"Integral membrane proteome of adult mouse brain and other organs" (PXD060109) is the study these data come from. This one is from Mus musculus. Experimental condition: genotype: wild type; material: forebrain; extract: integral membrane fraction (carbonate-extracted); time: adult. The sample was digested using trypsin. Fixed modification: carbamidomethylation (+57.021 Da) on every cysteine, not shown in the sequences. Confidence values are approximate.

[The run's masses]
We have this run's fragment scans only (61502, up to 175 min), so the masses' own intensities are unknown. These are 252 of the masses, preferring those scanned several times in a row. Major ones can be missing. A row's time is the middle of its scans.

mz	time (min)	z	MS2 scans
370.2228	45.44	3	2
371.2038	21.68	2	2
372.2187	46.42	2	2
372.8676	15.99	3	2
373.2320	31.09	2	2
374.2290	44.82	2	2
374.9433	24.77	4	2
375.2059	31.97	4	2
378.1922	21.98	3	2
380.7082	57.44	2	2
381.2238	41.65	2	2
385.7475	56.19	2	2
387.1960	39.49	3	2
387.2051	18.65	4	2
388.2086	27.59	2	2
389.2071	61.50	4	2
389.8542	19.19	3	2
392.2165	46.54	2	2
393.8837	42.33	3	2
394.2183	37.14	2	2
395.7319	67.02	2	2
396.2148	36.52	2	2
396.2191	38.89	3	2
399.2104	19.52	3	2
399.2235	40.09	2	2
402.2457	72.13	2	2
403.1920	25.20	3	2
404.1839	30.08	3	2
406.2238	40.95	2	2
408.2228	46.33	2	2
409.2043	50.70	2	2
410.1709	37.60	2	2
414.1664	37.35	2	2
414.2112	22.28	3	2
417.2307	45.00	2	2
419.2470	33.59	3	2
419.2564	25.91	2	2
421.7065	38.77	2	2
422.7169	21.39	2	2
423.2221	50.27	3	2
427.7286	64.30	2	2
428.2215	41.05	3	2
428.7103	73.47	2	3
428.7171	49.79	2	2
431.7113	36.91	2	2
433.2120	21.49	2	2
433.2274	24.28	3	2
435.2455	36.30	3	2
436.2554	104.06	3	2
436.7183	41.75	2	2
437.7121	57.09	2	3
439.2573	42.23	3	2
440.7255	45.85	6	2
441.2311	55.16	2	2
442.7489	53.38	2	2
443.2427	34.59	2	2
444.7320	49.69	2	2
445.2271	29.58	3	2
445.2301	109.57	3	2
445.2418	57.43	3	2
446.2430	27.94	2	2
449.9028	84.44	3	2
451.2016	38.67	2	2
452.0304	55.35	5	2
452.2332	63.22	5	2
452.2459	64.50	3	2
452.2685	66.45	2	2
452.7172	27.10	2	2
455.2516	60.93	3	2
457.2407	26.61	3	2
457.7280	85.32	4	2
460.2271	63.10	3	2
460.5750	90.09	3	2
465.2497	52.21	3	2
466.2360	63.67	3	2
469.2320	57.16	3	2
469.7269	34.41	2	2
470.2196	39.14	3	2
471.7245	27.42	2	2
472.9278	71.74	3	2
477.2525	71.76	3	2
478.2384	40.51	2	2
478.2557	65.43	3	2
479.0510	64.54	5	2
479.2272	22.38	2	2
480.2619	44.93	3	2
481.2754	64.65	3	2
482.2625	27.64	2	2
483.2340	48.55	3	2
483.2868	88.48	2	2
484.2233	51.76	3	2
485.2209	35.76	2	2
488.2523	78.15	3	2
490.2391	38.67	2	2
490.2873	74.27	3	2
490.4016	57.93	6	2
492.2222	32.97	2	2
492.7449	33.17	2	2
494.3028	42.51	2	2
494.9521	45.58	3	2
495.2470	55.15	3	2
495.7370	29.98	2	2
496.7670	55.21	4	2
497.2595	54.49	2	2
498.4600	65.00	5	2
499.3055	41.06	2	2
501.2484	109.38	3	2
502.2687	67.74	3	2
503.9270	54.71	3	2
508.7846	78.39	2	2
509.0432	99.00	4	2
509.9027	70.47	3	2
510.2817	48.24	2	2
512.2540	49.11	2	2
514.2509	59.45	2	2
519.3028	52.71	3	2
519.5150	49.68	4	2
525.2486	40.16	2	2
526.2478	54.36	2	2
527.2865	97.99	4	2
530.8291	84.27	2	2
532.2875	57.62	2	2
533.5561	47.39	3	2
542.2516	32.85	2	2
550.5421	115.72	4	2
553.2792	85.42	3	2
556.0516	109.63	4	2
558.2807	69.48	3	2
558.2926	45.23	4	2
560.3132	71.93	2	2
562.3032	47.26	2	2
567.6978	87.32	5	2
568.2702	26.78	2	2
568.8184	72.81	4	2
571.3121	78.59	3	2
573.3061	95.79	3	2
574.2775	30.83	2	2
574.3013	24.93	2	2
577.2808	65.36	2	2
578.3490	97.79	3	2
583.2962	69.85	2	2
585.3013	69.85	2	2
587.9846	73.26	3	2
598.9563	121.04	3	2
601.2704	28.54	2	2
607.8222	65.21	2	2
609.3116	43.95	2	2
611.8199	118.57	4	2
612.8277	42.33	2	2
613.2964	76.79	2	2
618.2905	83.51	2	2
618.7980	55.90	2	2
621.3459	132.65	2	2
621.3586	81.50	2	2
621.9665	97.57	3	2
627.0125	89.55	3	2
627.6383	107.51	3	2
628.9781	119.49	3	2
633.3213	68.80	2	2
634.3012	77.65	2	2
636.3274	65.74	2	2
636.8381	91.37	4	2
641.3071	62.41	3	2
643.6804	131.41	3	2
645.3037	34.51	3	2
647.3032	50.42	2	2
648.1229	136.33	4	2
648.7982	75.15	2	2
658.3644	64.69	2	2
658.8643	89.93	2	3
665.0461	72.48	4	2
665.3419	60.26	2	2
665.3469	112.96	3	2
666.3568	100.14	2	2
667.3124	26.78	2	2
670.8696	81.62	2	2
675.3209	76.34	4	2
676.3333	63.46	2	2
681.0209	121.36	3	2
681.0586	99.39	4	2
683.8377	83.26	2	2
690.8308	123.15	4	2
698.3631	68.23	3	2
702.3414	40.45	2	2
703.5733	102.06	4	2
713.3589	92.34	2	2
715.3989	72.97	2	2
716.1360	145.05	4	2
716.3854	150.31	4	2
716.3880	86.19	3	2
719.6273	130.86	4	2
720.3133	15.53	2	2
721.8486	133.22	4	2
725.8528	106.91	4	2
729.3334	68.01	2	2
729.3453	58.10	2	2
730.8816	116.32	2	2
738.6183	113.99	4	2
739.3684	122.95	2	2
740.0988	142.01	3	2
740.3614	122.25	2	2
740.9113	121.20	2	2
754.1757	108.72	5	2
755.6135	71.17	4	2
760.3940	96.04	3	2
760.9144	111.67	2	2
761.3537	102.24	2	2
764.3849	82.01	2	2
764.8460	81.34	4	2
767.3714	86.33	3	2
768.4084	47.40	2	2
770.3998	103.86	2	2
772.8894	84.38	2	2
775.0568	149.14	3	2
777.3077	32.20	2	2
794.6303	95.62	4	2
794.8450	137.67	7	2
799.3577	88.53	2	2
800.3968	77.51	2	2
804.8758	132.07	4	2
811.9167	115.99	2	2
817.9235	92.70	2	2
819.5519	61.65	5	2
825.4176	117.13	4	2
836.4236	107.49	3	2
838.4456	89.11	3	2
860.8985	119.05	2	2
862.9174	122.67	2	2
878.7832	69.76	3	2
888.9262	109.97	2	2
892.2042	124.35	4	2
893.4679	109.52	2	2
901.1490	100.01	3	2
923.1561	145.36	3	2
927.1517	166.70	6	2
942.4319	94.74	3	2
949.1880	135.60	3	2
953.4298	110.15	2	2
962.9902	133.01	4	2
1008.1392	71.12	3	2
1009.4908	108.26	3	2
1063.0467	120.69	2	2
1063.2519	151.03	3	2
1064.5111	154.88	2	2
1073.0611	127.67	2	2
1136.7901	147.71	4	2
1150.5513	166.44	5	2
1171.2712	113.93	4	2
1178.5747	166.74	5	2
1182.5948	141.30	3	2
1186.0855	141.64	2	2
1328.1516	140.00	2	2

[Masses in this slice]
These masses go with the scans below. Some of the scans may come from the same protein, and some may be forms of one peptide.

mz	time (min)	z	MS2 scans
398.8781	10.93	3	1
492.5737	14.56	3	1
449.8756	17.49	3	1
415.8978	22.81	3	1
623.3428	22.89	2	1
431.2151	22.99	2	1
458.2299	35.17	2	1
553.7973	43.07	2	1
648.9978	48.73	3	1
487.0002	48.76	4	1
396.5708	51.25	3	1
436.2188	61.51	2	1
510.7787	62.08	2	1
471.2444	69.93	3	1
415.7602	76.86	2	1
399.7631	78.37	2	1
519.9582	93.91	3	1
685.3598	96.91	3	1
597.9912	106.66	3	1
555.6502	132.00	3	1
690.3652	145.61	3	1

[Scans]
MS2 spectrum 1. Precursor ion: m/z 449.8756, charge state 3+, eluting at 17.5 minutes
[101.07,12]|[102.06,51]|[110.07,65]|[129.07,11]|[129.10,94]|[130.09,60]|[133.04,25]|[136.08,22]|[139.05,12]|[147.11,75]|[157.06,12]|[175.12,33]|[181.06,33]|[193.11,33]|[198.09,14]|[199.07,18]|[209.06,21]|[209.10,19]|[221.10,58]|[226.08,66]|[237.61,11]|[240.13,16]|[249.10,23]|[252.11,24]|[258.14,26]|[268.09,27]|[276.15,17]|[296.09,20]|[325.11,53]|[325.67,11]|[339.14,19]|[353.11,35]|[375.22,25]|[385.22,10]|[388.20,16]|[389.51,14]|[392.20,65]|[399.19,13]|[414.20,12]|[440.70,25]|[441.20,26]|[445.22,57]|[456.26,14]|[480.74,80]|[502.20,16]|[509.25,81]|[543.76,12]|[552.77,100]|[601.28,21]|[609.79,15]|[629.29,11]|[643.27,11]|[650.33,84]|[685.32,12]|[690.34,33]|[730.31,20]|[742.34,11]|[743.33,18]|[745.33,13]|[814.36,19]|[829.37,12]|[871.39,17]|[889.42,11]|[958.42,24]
Identified fragments: 147.11 -> y(1) | 276.15 -> y(2) | 375.22 -> y(3) | 388.20 -> y(6)(2+) | 445.22 -> y(7)(2+) | 480.74 -> y(8)(2+) | 509.25 -> y(9)(2+) | 552.77 -> y(10)(2+) | 609.79 -> y(11)(2+) | 129.10 -> y(1)-H2O | 130.09 -> y(1)-NH3 | 258.14 -> y(2)-H2O | 543.76 -> y(10)-H2O(2+) | 601.28 -> y(11)-NH3(2+) | 226.08 -> b(2)-H2O | 102.06 -> a(1)
Leading candidate: ENSGANERDVEK, 99%

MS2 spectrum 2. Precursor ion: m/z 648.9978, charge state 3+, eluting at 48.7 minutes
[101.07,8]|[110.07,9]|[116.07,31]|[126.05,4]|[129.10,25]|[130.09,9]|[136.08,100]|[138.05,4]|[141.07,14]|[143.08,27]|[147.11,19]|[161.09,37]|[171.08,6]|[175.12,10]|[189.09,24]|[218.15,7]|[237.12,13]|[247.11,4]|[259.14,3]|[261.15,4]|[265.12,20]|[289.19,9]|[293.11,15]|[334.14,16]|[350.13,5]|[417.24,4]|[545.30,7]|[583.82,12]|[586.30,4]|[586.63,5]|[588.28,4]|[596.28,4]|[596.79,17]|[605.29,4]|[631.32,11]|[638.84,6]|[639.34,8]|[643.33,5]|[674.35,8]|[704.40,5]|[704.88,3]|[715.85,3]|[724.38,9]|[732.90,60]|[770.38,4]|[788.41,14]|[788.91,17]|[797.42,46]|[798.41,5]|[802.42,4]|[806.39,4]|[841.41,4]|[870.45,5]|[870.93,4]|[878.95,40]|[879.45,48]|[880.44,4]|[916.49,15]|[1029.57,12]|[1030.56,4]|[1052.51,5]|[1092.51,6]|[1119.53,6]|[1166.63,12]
Identified fragments: 147.11 -> y(1) | 218.15 -> y(2) | 289.19 -> y(3) | 417.24 -> y(4) | 545.30 -> y(5) | 674.35 -> y(6) | 916.49 -> y(8) | 1029.57 -> y(9) | 1166.63 -> y(10) | 583.82 -> y(10)(2+) | 732.90 -> y(13)(2+) | 797.42 -> y(14)(2+) | 878.95 -> y(15)(2+) | 189.09 -> b(2) | 129.10 -> y(1)-H2O | 130.09 -> y(1)-NH3 | 638.84 -> y(11)-H2O(2+) | 639.34 -> y(11)-NH3(2+) | 724.38 -> y(13)-NH3(2+) | 788.41 -> y(14)-H2O(2+) | 788.91 -> y(14)-NH3(2+) | 171.08 -> b(2)-H2O | 334.14 -> b(3)-H2O | 161.09 -> a(2) | 143.08 -> int. AA | 237.12 -> int. TY-CO | 247.11 -> int. TY-H2O | 265.12 -> int. TY | 293.11 -> int. YE | 350.13 -> int. YEG | 101.07 -> immonium Q | 110.07 -> immonium H | 136.08 -> immonium Y | 879.45 -> y(15)(2+)+i
Leading candidate: STYEGLQHLNKEQQAAK, 99%

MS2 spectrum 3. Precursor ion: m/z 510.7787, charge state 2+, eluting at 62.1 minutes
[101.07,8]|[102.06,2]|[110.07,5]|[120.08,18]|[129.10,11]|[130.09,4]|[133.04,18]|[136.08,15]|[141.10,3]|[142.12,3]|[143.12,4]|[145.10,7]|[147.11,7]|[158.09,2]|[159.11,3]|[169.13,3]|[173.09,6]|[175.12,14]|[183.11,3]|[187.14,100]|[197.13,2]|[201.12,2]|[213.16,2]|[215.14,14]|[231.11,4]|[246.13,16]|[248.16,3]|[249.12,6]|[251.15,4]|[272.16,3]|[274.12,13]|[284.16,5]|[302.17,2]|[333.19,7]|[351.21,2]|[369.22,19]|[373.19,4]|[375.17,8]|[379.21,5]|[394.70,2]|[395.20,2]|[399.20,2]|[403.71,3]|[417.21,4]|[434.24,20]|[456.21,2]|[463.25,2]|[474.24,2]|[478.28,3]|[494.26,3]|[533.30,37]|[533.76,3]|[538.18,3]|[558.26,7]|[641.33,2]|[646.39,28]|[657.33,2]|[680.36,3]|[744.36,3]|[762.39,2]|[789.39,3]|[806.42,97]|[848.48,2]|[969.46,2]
Identified fragments: 175.12 -> y(1) | 333.19 -> y(3) | 434.24 -> y(4) | 533.30 -> y(5) | 646.39 -> y(6) | 806.42 -> y(7) | 403.71 -> y(7)(2+) | 215.14 -> b(2) | 375.17 -> b(3) | 158.09 -> y(1)-NH3 | 417.21 -> y(4)-NH3 | 789.39 -> y(7)-NH3 | 394.70 -> y(7)-H2O(2+) | 395.20 -> y(7)-NH3(2+) | 197.13 -> b(2)-H2O | 187.14 -> a(2) | 183.11 -> int. VT-H2O | 201.12 -> int. VT | 246.13 -> int. IC-CO | 274.12 -> int. IC | 373.19 -> int. CLV | 474.24 -> int. CLVT | 133.04 -> immonium C(cam)
Leading candidate: TICLVTGTR, 99%

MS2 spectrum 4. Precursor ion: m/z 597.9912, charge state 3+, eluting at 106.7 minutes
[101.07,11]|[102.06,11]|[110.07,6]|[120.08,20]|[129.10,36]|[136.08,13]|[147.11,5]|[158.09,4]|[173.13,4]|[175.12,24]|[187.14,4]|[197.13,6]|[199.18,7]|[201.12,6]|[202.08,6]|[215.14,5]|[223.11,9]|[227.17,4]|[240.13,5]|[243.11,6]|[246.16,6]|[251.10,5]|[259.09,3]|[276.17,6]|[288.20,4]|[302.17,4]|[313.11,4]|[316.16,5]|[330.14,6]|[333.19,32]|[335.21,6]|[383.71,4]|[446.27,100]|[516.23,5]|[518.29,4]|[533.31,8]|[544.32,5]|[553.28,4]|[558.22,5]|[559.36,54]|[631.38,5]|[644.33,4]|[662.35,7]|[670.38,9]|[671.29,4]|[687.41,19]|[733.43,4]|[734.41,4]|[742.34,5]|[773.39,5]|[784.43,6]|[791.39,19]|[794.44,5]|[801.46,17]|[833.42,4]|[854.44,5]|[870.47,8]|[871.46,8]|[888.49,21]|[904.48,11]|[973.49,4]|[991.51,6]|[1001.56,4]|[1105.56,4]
Identified fragments: 175.12 -> y(1) | 246.16 -> y(2) | 446.27 -> y(4) | 559.36 -> y(5) | 687.41 -> y(6) | 801.46 -> y(7) | 888.49 -> y(8) | 276.17 -> b(2) | 333.19 -> b(3) | 533.31 -> b(5) | 662.35 -> b(6) | 791.39 -> b(7) | 904.48 -> b(8) | 991.51 -> b(9) | 1105.56 -> b(10) | 553.28 -> b(10)(2+) | 158.09 -> y(1)-NH3 | 670.38 -> y(6)-NH3 | 335.21 -> y(6)-H2O(2+) | 784.43 -> y(7)-NH3 | 871.46 -> y(8)-NH3 | 773.39 -> b(7)-H2O | 973.49 -> b(9)-H2O | 173.13 -> int. TV-CO | 199.18 -> int. IL-CO | 201.12 -> int. TV | 202.08 -> int. SN | 227.17 -> int. IL | 243.11 -> int. NQ | 259.09 -> int. EE | 330.14 -> int. SNQ | 101.07 -> immonium Q | 102.06 -> immonium E | 120.08 -> immonium F
Leading candidate: FKGTVEELSNQILSAR, 95%

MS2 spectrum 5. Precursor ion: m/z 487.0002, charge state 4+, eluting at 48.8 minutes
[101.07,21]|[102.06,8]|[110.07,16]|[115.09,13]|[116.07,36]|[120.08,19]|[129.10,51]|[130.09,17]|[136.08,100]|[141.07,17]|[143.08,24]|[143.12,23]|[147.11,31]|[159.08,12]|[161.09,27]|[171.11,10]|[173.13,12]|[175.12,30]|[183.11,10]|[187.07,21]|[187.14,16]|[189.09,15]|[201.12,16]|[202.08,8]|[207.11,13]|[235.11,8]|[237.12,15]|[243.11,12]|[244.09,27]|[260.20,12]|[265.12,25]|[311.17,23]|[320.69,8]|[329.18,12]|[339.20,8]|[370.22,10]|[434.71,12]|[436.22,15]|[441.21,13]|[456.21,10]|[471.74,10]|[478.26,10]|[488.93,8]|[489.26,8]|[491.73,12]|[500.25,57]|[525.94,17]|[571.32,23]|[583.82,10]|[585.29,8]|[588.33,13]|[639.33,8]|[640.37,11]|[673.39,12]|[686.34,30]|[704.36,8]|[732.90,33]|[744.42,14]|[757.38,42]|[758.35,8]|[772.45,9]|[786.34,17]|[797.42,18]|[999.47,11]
Same neutral mass as scan 2, at another charge and at about the same time. The peaks in common include that scan's b(2), y(1), y(10)(2+), y(13)(2+) and y(14)(2+).
Identified fragments: 147.11 -> y(1) | 583.82 -> y(10)(2+) | 732.90 -> y(13)(2+) | 488.93 -> y(13)(3+) | 797.42 -> y(14)(2+) | 189.09 -> b(2) | 129.10 -> y(1)-H2O | 130.09 -> y(1)-NH3 | 201.12 -> y(2)-NH3 | 639.33 -> y(11)-NH3(2+) | 161.09 -> a(2) | 500.25 -> int. NKEQ | 101.07 -> immonium Q | 102.06 -> immonium E | 110.07 -> immonium H | 136.08 -> immonium Y
Leading candidate: STYEGLQHLNKEQQAAK, 90%

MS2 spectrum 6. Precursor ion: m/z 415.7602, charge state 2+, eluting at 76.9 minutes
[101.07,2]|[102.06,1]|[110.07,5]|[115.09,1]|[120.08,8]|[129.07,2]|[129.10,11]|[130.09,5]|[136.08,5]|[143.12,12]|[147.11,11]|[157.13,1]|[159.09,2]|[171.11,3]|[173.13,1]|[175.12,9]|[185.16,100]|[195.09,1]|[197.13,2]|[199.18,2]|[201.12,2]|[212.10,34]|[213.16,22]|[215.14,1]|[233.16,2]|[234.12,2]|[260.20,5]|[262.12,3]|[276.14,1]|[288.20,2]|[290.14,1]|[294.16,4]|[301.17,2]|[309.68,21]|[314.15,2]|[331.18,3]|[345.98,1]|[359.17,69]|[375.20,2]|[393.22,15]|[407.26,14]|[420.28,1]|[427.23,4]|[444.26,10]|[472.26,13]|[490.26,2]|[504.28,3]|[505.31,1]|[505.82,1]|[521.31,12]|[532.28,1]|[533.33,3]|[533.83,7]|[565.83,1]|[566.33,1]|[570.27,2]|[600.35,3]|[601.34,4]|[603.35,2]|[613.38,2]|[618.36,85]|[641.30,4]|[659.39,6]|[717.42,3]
Identified fragments: 147.11 -> y(1) | 260.20 -> y(2) | 407.26 -> y(3) | 521.31 -> y(4) | 618.36 -> y(5) | 309.68 -> y(5)(2+) | 717.42 -> y(6) | 213.16 -> b(2) | 129.10 -> y(1)-H2O | 130.09 -> y(1)-NH3 | 504.28 -> y(4)-NH3 | 601.34 -> y(5)-NH3 | 301.17 -> y(5)-NH3(2+) | 185.16 -> a(2) | 197.13 -> int. VP | 212.10 -> int. PN | 234.12 -> int. NF-CO | 262.12 -> int. NF | 359.17 -> int. PNF | 375.20 -> int. NFI | 472.26 -> int. PNFI | 120.08 -> immonium F
Leading candidate: IVPNFIK, 99%

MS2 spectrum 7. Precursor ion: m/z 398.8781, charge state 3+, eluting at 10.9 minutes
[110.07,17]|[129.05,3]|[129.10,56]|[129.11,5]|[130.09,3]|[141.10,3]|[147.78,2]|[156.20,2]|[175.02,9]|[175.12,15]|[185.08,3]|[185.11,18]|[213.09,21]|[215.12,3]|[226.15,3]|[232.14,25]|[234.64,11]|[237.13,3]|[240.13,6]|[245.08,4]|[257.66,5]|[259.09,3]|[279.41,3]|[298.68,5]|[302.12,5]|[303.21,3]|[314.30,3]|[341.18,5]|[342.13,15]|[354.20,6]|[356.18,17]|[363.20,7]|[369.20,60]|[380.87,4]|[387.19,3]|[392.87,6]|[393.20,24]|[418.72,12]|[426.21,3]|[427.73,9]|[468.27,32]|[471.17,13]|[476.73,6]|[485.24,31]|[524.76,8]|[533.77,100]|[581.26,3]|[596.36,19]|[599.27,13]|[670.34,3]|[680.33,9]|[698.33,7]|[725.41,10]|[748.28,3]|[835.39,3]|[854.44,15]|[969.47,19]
Identified fragments: 175.12 -> y(1) | 232.14 -> y(2) | 369.20 -> y(3) | 468.27 -> y(4) | 234.64 -> y(4)(2+) | 596.36 -> y(5) | 298.68 -> y(5)(2+) | 725.41 -> y(6) | 363.20 -> y(6)(2+) | 854.44 -> y(7) | 427.73 -> y(7)(2+) | 969.47 -> y(8) | 485.24 -> y(8)(2+) | 533.77 -> y(9)(2+) | 356.18 -> y(9)(3+) | 226.15 -> b(2) | 341.18 -> b(3) | 599.27 -> b(5) | 215.12 -> y(2)-NH3 | 354.20 -> y(6)-H2O(2+) | 418.72 -> y(7)-H2O(2+) | 524.76 -> y(9)-H2O(2+) | 392.87 -> prec-H2O(3+) | 393.20 -> prec-NH3(3+) | 213.09 -> int. PD | 237.13 -> int. VH | 245.08 -> int. DE | 259.09 -> int. EE | 342.13 -> int. PDE | 110.07 -> immonium H | 129.11 -> immonium R
Leading candidate: KPDEEKVHGR, 99%

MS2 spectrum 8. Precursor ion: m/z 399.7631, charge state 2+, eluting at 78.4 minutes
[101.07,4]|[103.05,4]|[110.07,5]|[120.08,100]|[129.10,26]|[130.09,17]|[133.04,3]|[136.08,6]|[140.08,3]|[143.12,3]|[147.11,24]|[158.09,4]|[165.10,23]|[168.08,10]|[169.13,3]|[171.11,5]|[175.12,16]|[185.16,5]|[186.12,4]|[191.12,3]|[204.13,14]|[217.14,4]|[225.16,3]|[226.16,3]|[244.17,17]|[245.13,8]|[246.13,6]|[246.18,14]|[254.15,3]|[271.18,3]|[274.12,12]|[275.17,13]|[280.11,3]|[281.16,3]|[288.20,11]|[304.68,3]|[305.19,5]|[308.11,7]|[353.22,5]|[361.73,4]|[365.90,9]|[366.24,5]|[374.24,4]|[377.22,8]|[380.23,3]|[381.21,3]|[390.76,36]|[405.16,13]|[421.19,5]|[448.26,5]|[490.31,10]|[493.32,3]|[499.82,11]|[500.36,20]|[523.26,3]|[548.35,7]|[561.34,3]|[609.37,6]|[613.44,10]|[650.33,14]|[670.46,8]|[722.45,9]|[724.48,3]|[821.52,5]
Identified fragments: 175.12 -> y(1) | 288.20 -> y(2) | 500.36 -> y(4) | 613.44 -> y(5) | 670.46 -> y(6) | 168.08 -> b(2)-H2O | 281.16 -> b(3)-H2O | 380.23 -> b(4)-H2O | 381.21 -> b(4)-NH3 | 493.32 -> b(5)-H2O | 101.07 -> a(1) | 158.09 -> a(2) | 271.18 -> a(3) | 390.76 -> prec-H2O(2+)
Leading candidate: QGLVLLR, 99%

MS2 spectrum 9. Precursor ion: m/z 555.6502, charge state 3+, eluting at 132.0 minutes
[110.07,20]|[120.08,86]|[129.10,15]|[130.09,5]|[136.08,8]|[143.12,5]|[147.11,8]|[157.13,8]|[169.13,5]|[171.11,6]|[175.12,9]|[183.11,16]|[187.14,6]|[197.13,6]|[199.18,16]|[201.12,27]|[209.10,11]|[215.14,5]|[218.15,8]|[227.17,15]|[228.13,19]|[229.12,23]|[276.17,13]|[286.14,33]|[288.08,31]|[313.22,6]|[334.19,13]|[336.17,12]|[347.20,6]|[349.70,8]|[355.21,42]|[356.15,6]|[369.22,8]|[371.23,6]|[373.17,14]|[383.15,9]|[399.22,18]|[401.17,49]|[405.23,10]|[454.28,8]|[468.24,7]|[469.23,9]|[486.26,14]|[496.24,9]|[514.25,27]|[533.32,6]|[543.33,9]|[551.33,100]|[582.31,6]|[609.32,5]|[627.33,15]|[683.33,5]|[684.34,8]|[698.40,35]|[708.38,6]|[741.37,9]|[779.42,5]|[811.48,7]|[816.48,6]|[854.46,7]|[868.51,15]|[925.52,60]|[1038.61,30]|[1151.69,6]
Identified fragments: 147.11 -> y(1) | 218.15 -> y(2) | 355.21 -> y(3) | 454.28 -> y(4) | 551.33 -> y(5) | 276.17 -> y(5)(2+) | 698.40 -> y(6) | 349.70 -> y(6)(2+) | 811.48 -> y(7) | 868.51 -> y(8) | 925.52 -> y(9) | 1038.61 -> y(10) | 1151.69 -> y(11) | 229.12 -> b(2) | 286.14 -> b(3) | 401.17 -> b(4) | 514.25 -> b(5) | 627.33 -> b(6) | 854.46 -> b(9) | 129.10 -> y(1)-H2O | 130.09 -> y(1)-NH3 | 383.15 -> b(4)-H2O | 496.24 -> b(5)-H2O | 609.32 -> b(6)-H2O | 779.42 -> b(8)-H2O | 201.12 -> a(2) | 373.17 -> a(4) | 486.26 -> a(5) | 143.12 -> int. LG-CO | 169.13 -> int. PV-CO | 171.11 -> int. LG | 197.13 -> int. PV | 199.18 -> int. II-CO | 209.10 -> int. HA | 227.17 -> int. II | 228.13 -> int. LGG | 288.08 -> int. DGD | 334.19 -> int. PVH | 399.22 -> int. GDII | 405.23 -> int. PVHA | 110.07 -> immonium H | 120.08 -> immonium F
Leading candidate: LDGDIILGGLFPVHAK, 99%

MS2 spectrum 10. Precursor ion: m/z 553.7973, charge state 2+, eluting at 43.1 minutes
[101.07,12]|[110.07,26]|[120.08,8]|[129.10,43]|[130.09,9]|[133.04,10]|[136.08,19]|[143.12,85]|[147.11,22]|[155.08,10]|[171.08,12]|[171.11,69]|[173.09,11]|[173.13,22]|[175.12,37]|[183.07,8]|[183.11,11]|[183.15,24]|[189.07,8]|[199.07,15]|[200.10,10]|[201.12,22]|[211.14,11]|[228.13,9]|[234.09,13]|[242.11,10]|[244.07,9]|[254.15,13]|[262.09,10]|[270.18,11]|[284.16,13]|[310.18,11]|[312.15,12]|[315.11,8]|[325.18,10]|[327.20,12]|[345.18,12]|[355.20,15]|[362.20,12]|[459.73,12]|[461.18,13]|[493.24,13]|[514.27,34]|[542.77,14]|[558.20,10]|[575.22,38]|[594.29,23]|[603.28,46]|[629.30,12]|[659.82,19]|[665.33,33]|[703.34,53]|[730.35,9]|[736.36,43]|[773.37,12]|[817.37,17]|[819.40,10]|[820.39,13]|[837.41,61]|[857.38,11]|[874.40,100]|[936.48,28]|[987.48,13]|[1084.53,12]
Identified fragments: 147.11 -> y(1) | 362.20 -> y(3) | 493.24 -> y(4) | 594.29 -> y(5) | 665.33 -> y(6) | 736.36 -> y(7) | 837.41 -> y(8) | 936.48 -> y(9) | 171.11 -> b(2) | 270.18 -> b(3) | 129.10 -> y(1)-H2O | 130.09 -> y(1)-NH3 | 345.18 -> y(3)-NH3 | 819.40 -> y(8)-H2O | 820.39 -> y(8)-NH3 | 143.12 -> a(2) | 101.07 -> immonium Q
Leading candidate: AVVTAATMQSK, 99%

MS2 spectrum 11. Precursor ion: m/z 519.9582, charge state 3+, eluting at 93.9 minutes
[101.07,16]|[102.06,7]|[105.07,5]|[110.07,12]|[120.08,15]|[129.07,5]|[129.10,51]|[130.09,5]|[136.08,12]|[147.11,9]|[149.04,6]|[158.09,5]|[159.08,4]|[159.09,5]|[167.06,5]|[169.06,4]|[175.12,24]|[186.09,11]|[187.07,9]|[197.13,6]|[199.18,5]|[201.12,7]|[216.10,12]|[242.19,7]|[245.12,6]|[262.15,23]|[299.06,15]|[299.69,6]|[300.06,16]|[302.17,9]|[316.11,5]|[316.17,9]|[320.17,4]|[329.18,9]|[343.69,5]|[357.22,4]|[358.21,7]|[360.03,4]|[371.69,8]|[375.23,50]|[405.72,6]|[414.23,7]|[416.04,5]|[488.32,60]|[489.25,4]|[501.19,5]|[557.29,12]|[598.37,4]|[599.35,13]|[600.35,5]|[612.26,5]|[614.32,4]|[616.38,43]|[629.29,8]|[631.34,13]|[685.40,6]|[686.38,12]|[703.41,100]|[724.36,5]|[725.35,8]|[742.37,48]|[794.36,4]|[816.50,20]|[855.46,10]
Identified fragments: 175.12 -> y(1) | 262.15 -> y(2) | 375.23 -> y(3) | 488.32 -> y(4) | 616.38 -> y(5) | 703.41 -> y(6) | 816.50 -> y(7) | 242.19 -> b(2) | 357.22 -> b(3) | 557.29 -> b(5) | 614.32 -> b(6) | 742.37 -> b(7) | 371.69 -> b(7)(2+) | 855.46 -> b(8) | 158.09 -> y(1)-NH3 | 245.12 -> y(2)-NH3 | 358.21 -> y(3)-NH3 | 598.37 -> y(5)-H2O | 599.35 -> y(5)-NH3 | 299.69 -> y(5)-H2O(2+) | 685.40 -> y(6)-H2O | 686.38 -> y(6)-NH3 | 343.69 -> y(6)-NH3(2+) | 724.36 -> b(7)-H2O | 725.35 -> b(7)-NH3 | 159.08 -> int. DA-CO | 186.09 -> int. GQ | 187.07 -> int. DA | 201.12 -> int. IS | 216.10 -> int. SQ | 316.11 -> int. DAE | 329.18 -> int. QIS | 101.07 -> immonium Q | 102.06 -> immonium E
Leading candidate: IKDAEGQISQLLSR, 98%

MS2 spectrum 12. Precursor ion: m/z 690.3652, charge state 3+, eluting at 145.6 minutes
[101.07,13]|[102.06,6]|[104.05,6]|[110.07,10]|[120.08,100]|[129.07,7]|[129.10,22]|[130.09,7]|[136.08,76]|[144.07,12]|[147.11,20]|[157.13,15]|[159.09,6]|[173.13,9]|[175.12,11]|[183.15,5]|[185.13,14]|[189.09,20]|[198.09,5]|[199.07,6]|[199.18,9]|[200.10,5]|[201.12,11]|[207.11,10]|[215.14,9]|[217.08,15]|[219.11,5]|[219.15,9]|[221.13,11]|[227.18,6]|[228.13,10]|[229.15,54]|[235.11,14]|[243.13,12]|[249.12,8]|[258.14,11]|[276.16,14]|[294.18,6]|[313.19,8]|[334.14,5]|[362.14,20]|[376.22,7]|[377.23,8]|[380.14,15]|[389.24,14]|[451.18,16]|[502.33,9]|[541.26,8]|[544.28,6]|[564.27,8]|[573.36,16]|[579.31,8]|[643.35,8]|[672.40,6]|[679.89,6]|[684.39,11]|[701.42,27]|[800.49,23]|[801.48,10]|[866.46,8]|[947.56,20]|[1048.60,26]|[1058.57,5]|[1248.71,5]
Identified fragments: 147.11 -> y(1) | 276.16 -> y(2) | 389.24 -> y(3) | 502.33 -> y(4) | 573.36 -> y(5) | 701.42 -> y(6) | 800.49 -> y(7) | 947.56 -> y(8) | 1048.60 -> y(9) | 1248.71 -> y(11) | 217.08 -> b(2) | 380.14 -> b(3) | 451.18 -> b(4) | 564.27 -> b(5) | 129.10 -> y(1)-H2O | 130.09 -> y(1)-NH3 | 258.14 -> y(2)-H2O | 684.39 -> y(6)-NH3 | 679.89 -> y(12)-H2O(2+) | 199.07 -> b(2)-H2O | 362.14 -> b(3)-H2O | 189.09 -> a(2) | 157.13 -> int. AL-CO | 173.13 -> int. SL-CO | 185.13 -> int. AL | 199.18 -> int. LI-CO | 200.10 -> int. QA | 201.12 -> int. SL | 207.11 -> int. YA-CO | 215.14 -> int. LT | 221.13 -> int. TF-CO | 227.18 -> int. LI | 228.13 -> int. VQ | 235.11 -> int. YA | 243.13 -> int. LE | 249.12 -> int. TF | 313.19 -> int. QAL | 101.07 -> immonium Q | 102.06 -> immonium E | 120.08 -> immonium F | 136.08 -> immonium Y
Leading candidate: DTYALEQSLTFVQALIEK, 99%

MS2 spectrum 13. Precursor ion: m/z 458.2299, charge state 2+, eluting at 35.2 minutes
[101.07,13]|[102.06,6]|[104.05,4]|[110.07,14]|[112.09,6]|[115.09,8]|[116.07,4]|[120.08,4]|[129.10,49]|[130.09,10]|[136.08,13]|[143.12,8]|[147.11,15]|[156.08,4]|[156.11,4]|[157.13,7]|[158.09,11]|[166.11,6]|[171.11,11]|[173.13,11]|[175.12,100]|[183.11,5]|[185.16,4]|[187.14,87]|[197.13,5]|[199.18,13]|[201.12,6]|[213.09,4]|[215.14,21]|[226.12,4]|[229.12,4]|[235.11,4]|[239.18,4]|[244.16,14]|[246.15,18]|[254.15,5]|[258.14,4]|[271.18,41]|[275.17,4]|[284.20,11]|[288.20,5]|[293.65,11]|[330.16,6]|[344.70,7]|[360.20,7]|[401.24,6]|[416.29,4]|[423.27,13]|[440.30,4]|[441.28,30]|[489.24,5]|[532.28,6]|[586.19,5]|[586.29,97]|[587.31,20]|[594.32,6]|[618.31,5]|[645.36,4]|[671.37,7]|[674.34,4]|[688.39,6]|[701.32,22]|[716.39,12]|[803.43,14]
Identified fragments: 175.12 -> y(1) | 246.15 -> y(2) | 360.20 -> y(3) | 489.24 -> y(4) | 586.29 -> y(5) | 293.65 -> y(5)(2+) | 701.32 -> y(6) | 215.14 -> b(2) | 330.16 -> b(3) | 158.09 -> y(1)-NH3 | 197.13 -> b(2)-H2O | 187.14 -> a(2) | 201.12 -> int. LD-CO | 213.09 -> int. DP | 229.12 -> int. LD | 102.06 -> immonium E | 112.09 -> immonium R-NH3
Leading candidate: TLDPENAR, 99%

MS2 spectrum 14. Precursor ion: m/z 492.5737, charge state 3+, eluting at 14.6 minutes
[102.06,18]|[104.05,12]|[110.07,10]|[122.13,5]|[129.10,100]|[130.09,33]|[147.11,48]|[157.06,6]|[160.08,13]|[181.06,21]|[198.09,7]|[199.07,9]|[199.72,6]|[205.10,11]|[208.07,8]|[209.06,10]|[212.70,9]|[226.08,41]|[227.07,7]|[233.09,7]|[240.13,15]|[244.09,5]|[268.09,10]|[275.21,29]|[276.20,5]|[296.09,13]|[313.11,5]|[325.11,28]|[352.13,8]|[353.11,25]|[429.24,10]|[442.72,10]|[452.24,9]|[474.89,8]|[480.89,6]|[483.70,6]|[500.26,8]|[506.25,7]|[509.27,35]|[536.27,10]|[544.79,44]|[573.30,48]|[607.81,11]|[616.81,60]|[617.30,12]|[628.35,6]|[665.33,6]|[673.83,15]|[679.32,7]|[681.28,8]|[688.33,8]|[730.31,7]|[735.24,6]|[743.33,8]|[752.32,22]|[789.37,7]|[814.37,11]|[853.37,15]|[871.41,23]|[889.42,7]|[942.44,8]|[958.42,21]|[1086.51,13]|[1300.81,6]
Compared with scan 1, the neutral mass is about 128.09 Da heavier. Recurring here: that scan's y(1). Moved by the same mass, divided by the ion's charge: that scan's y(6)(2+) to 452.24 (y(7)(2+) here), y(7)(2+) to 509.27 (y(8)(2+) here), y(8)(2+) to 544.79 (y(9)(2+) here), y(9)(2+) to 573.30 (y(10)(2+) here), y(10)(2+) to 616.81 (y(11)(2+) here).
Identified fragments: 147.11 -> y(1) | 275.21 -> y(2) | 452.24 -> y(7)(2+) | 509.27 -> y(8)(2+) | 544.79 -> y(9)(2+) | 573.30 -> y(10)(2+) | 616.81 -> y(11)(2+) | 673.83 -> y(12)(2+) | 244.09 -> b(2) | 129.10 -> y(1)-H2O | 130.09 -> y(1)-NH3 | 500.26 -> y(8)-H2O(2+) | 536.27 -> y(9)-NH3(2+) | 607.81 -> y(11)-H2O(2+) | 665.33 -> y(12)-NH3(2+) | 226.08 -> b(2)-H2O | 227.07 -> b(2)-NH3 | 313.11 -> b(3)-H2O | 102.06 -> a(1)
Leading candidate: ENSGANERDVEKK, 99%

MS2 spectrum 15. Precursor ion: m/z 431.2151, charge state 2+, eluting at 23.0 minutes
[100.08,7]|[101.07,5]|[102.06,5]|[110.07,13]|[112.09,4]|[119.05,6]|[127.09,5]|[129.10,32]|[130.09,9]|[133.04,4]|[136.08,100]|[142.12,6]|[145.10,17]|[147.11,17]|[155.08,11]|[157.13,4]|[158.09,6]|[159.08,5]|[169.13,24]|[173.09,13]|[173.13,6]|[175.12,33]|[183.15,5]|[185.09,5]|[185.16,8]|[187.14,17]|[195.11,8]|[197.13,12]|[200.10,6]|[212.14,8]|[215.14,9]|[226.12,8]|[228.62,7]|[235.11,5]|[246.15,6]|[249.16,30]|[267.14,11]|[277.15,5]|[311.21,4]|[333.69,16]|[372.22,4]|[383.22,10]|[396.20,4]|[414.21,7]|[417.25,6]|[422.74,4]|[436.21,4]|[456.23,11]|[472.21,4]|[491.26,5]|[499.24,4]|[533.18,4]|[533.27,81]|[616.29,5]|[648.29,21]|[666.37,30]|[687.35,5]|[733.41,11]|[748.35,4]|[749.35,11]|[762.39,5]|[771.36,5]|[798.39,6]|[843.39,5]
Identified fragments: 175.12 -> y(1) | 491.26 -> y(5) | 748.35 -> y(7) | 472.21 -> b(4) | 158.09 -> y(1)-NH3 | 183.15 -> a(2) | 112.09 -> immonium R-NH3 | 133.04 -> immonium C(cam)
Leading candidate: LPCTGASR, 55% / something unlisted, 45%

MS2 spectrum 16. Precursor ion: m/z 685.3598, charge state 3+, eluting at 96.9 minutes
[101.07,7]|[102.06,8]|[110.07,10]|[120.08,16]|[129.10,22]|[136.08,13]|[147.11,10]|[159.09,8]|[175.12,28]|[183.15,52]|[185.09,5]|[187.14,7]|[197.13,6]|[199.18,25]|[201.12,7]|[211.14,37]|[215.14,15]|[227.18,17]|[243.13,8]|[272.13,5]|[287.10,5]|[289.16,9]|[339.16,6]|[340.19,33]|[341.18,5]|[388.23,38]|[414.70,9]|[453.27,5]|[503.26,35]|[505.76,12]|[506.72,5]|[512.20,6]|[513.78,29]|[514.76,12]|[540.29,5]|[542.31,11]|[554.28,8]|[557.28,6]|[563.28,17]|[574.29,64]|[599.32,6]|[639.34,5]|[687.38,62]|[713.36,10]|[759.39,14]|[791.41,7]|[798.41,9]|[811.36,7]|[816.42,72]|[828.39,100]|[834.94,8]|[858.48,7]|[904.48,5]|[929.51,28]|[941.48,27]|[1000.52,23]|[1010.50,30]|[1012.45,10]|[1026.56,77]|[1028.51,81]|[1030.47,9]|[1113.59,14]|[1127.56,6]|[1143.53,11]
Identified fragments: 175.12 -> y(1) | 289.16 -> y(2) | 388.23 -> y(3) | 503.26 -> y(4) | 574.29 -> y(5) | 687.38 -> y(6) | 816.42 -> y(7) | 929.51 -> y(8) | 1026.56 -> y(9) | 513.78 -> y(9)(2+) | 1113.59 -> y(10) | 542.31 -> b(5) | 599.32 -> b(6) | 828.39 -> b(9) | 414.70 -> b(9)(2+) | 941.48 -> b(10) | 1028.51 -> b(11) | 514.76 -> b(11)(2+) | 563.28 -> b(12)(2+) | 272.13 -> y(2)-NH3 | 798.41 -> y(7)-H2O | 811.36 -> b(9)-NH3 | 1010.50 -> b(11)-H2O | 505.76 -> b(11)-H2O(2+) | 554.28 -> b(12)-H2O(2+) | 1000.52 -> a(11) | 183.15 -> int. PL-CO | 185.09 -> int. SP | 201.12 -> int. LS | 211.14 -> int. PL | 215.14 -> int. LE-CO | 243.13 -> int. LE | 287.10 -> int. GGGD | 340.19 -> int. PLE | 639.34 -> int. PLELAD | 101.07 -> immonium Q | 102.06 -> immonium E
Leading candidate: RLGSQGGGDLSPLELADVNR, 99%

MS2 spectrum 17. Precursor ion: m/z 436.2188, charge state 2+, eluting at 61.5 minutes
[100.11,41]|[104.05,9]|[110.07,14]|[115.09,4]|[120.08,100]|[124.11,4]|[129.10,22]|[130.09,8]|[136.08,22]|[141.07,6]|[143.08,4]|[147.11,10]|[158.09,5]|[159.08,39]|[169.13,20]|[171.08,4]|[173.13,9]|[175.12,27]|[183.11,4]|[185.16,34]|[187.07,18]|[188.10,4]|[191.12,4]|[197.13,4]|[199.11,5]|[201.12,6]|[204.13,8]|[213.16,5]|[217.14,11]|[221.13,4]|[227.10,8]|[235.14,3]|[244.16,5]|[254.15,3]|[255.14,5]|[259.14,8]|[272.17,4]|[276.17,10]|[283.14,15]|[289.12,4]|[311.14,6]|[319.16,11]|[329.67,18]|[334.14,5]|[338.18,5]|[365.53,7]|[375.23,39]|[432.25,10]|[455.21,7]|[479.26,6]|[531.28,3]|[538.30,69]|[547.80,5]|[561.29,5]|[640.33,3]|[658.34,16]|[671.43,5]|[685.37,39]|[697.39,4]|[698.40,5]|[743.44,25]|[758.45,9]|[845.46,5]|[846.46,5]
Identified fragments: 175.12 -> y(1) | 276.17 -> y(2) | 375.23 -> y(3) | 538.30 -> y(4) | 685.37 -> y(5) | 187.07 -> b(2) | 334.14 -> b(3) | 158.09 -> y(1)-NH3 | 259.14 -> y(2)-NH3 | 159.08 -> a(2) | 173.13 -> int. VT-CO | 183.11 -> int. VT-H2O | 201.12 -> int. VT | 283.14 -> int. FY-CO | 311.14 -> int. FY | 120.08 -> immonium F | 136.08 -> immonium Y
Leading candidate: DAFYVTR, 98%

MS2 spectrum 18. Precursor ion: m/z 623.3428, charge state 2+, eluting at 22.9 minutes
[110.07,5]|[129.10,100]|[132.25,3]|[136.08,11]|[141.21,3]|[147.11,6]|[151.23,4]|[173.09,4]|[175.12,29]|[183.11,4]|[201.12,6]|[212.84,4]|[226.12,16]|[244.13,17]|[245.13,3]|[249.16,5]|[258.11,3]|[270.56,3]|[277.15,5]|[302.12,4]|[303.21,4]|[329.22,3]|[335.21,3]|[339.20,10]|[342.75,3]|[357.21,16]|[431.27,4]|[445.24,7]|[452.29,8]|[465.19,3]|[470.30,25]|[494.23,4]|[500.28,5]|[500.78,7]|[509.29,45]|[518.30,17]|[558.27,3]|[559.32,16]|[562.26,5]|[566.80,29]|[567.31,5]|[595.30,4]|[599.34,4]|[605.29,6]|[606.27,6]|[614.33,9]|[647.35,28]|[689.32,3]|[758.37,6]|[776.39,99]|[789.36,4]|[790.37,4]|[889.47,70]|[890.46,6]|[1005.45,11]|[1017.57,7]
Identified fragments: 175.12 -> y(1) | 303.21 -> y(2) | 431.27 -> y(3) | 518.30 -> y(4) | 647.35 -> y(5) | 776.39 -> y(6) | 889.47 -> y(7) | 445.24 -> y(7)(2+) | 1017.57 -> y(8) | 509.29 -> y(8)(2+) | 566.80 -> y(9)(2+) | 357.21 -> b(3) | 470.30 -> b(4) | 599.34 -> b(5) | 758.37 -> y(6)-H2O | 500.28 -> y(8)-H2O(2+) | 500.78 -> y(8)-NH3(2+) | 339.20 -> b(3)-H2O | 452.29 -> b(4)-H2O | 201.12 -> a(2) | 329.22 -> a(3) | 614.33 -> prec-H2O(2+) | 244.13 -> int. DK
Leading candidate: LDKIEESQKR, 99%

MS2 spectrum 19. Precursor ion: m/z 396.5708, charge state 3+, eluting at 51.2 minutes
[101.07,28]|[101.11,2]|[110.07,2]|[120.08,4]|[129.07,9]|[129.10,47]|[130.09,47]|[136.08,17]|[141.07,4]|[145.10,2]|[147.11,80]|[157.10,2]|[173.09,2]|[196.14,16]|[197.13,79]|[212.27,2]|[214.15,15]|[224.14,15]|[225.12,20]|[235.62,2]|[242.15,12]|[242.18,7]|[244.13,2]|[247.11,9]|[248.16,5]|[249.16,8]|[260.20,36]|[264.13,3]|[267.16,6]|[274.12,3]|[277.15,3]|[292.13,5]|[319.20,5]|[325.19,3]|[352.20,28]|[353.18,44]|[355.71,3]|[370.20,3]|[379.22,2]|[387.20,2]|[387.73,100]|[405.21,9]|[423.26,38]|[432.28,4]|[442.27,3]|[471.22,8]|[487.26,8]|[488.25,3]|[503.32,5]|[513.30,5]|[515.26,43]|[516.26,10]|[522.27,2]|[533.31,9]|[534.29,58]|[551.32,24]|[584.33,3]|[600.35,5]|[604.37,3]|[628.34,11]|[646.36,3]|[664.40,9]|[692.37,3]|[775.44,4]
Identified fragments: 147.11 -> y(1) | 248.16 -> y(2) | 319.20 -> y(3) | 432.28 -> y(4) | 503.32 -> y(5) | 604.37 -> y(6) | 242.18 -> b(2) | 442.27 -> b(4) | 513.30 -> b(5) | 584.33 -> b(6) | 129.10 -> y(1)-H2O | 130.09 -> y(1)-NH3 | 370.20 -> b(8)-NH3(2+) | 101.11 -> a(1)
Leading candidate: KLEAAATALATK, 99%

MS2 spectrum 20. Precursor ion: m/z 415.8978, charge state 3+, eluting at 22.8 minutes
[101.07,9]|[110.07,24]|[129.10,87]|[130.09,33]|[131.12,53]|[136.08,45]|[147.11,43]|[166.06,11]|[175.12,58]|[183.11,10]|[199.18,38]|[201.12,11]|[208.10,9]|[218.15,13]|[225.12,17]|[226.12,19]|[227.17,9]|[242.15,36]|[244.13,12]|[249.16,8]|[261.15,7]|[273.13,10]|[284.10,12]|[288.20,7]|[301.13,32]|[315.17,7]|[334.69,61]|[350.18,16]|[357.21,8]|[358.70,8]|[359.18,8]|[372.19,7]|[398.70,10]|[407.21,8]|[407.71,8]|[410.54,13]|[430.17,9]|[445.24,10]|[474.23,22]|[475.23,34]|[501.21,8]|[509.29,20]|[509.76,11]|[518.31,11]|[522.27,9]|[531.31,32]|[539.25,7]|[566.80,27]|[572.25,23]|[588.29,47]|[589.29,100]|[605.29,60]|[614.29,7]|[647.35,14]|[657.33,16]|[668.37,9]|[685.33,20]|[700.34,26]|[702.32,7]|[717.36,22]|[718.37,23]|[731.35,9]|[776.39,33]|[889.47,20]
Same neutral mass as scan 18, at another charge and at about the same time. Recurring here: that scan's y(1), y(4), y(5), y(6), y(7), y(7)(2+), y(8)(2+) and y(9)(2+).
Identified fragments: 175.12 -> y(1) | 518.31 -> y(4) | 647.35 -> y(5) | 776.39 -> y(6) | 889.47 -> y(7) | 445.24 -> y(7)(2+) | 509.29 -> y(8)(2+) | 566.80 -> y(9)(2+) | 357.21 -> b(3) | 315.17 -> y(5)-H2O(2+) | 201.12 -> a(2) | 101.07 -> immonium Q
Leading candidate: LDKIEESQKR, 99%

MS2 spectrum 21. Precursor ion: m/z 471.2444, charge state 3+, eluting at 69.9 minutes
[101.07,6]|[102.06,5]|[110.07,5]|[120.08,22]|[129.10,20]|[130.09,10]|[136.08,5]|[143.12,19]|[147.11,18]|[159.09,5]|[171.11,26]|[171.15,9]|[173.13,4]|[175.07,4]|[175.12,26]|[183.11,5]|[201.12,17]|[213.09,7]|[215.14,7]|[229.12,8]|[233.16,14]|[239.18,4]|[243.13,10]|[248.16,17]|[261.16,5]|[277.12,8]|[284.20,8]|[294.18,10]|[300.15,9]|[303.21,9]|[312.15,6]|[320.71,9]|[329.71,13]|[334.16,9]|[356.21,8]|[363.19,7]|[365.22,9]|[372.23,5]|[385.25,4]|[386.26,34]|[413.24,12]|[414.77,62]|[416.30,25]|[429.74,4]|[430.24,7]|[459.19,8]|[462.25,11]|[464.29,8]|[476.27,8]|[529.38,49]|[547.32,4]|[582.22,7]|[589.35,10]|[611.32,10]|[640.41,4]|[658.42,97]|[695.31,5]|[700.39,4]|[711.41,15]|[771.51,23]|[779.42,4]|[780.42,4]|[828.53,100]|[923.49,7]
Identified fragments: 147.11 -> y(1) | 248.16 -> y(2) | 363.19 -> y(3) | 476.27 -> y(4) | 589.35 -> y(5) | 582.22 -> b(5) | 695.31 -> b(6) | 129.10 -> y(1)-H2O | 130.09 -> y(1)-NH3 | 700.39 -> y(6)-NH3 | 175.07 -> a(2) | 101.07 -> immonium Q | 110.07 -> immonium H
Leading candidate: DSNHQLQLLDTK, 90%

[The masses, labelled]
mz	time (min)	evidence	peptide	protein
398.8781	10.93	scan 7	KPDEEKVHGR	Fam81a
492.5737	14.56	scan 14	ENSGANERDVEKK	Fam81a
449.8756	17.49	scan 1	ENSGANERDVEK	Fam81a
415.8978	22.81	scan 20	LDKIEESQKR	Fam81a
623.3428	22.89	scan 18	LDKIEESQKR	Fam81a
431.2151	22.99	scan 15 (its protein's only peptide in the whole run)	LPCTGASR (uncertain)	Uncharacterized protein (Q9CWM8), if the peptide is right (rests on one peptide)
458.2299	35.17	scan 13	TLDPENAR	Grm8
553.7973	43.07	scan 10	AVVTAATMQSK	Grm8
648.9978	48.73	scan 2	STYEGLQHLNKEQQAAK	Fam81a
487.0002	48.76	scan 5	STYEGLQHLNKEQQAAK	Fam81a
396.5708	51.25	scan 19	KLEAAATALATK	Rpl4
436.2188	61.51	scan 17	DAFYVTR	Fam234b
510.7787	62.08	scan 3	TICLVTGTR	Fam234b
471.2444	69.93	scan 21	DSNHQLQLLDTK	Fam81a
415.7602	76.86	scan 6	IVPNFIK	Lancl2
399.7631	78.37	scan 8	QGLVLLR	Fam234b
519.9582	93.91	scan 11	IKDAEGQISQLLSR	Fam81a
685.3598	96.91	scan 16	RLGSQGGGDLSPLELADVNR	Fam234b
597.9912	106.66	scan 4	FKGTVEELSNQILSAR	Fam81a
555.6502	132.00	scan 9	LDGDIILGGLFPVHAK	Grm8
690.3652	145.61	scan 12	DTYALEQSLTFVQALIEK	Grm8

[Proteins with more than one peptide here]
- Scans 1, 2, 4, 5, 7, 11, 14, 18, 20 and 21: 8 peptides of Protein FAM81A (Fam81a, Q3UXZ6). These scans cover residues 149-165, 172-185, 203-230, 257-269, 277-286 and 293-302 of its 364 residues.
- Scans 3, 8, 16 and 17: 4 peptides of Protein FAM234B (Fam234b, Q8BYI8). These scans cover residues 140-159, 224-232, 408-414 and 558-564 of its 624 residues.
- Scans 9, 10, 12 and 13: 4 peptides of Metabotropic glutamate receptor 8 (Grm8, P47743). These scans cover residues 42-57, 109-126, 730-737 and 858-868 of its 908 residues.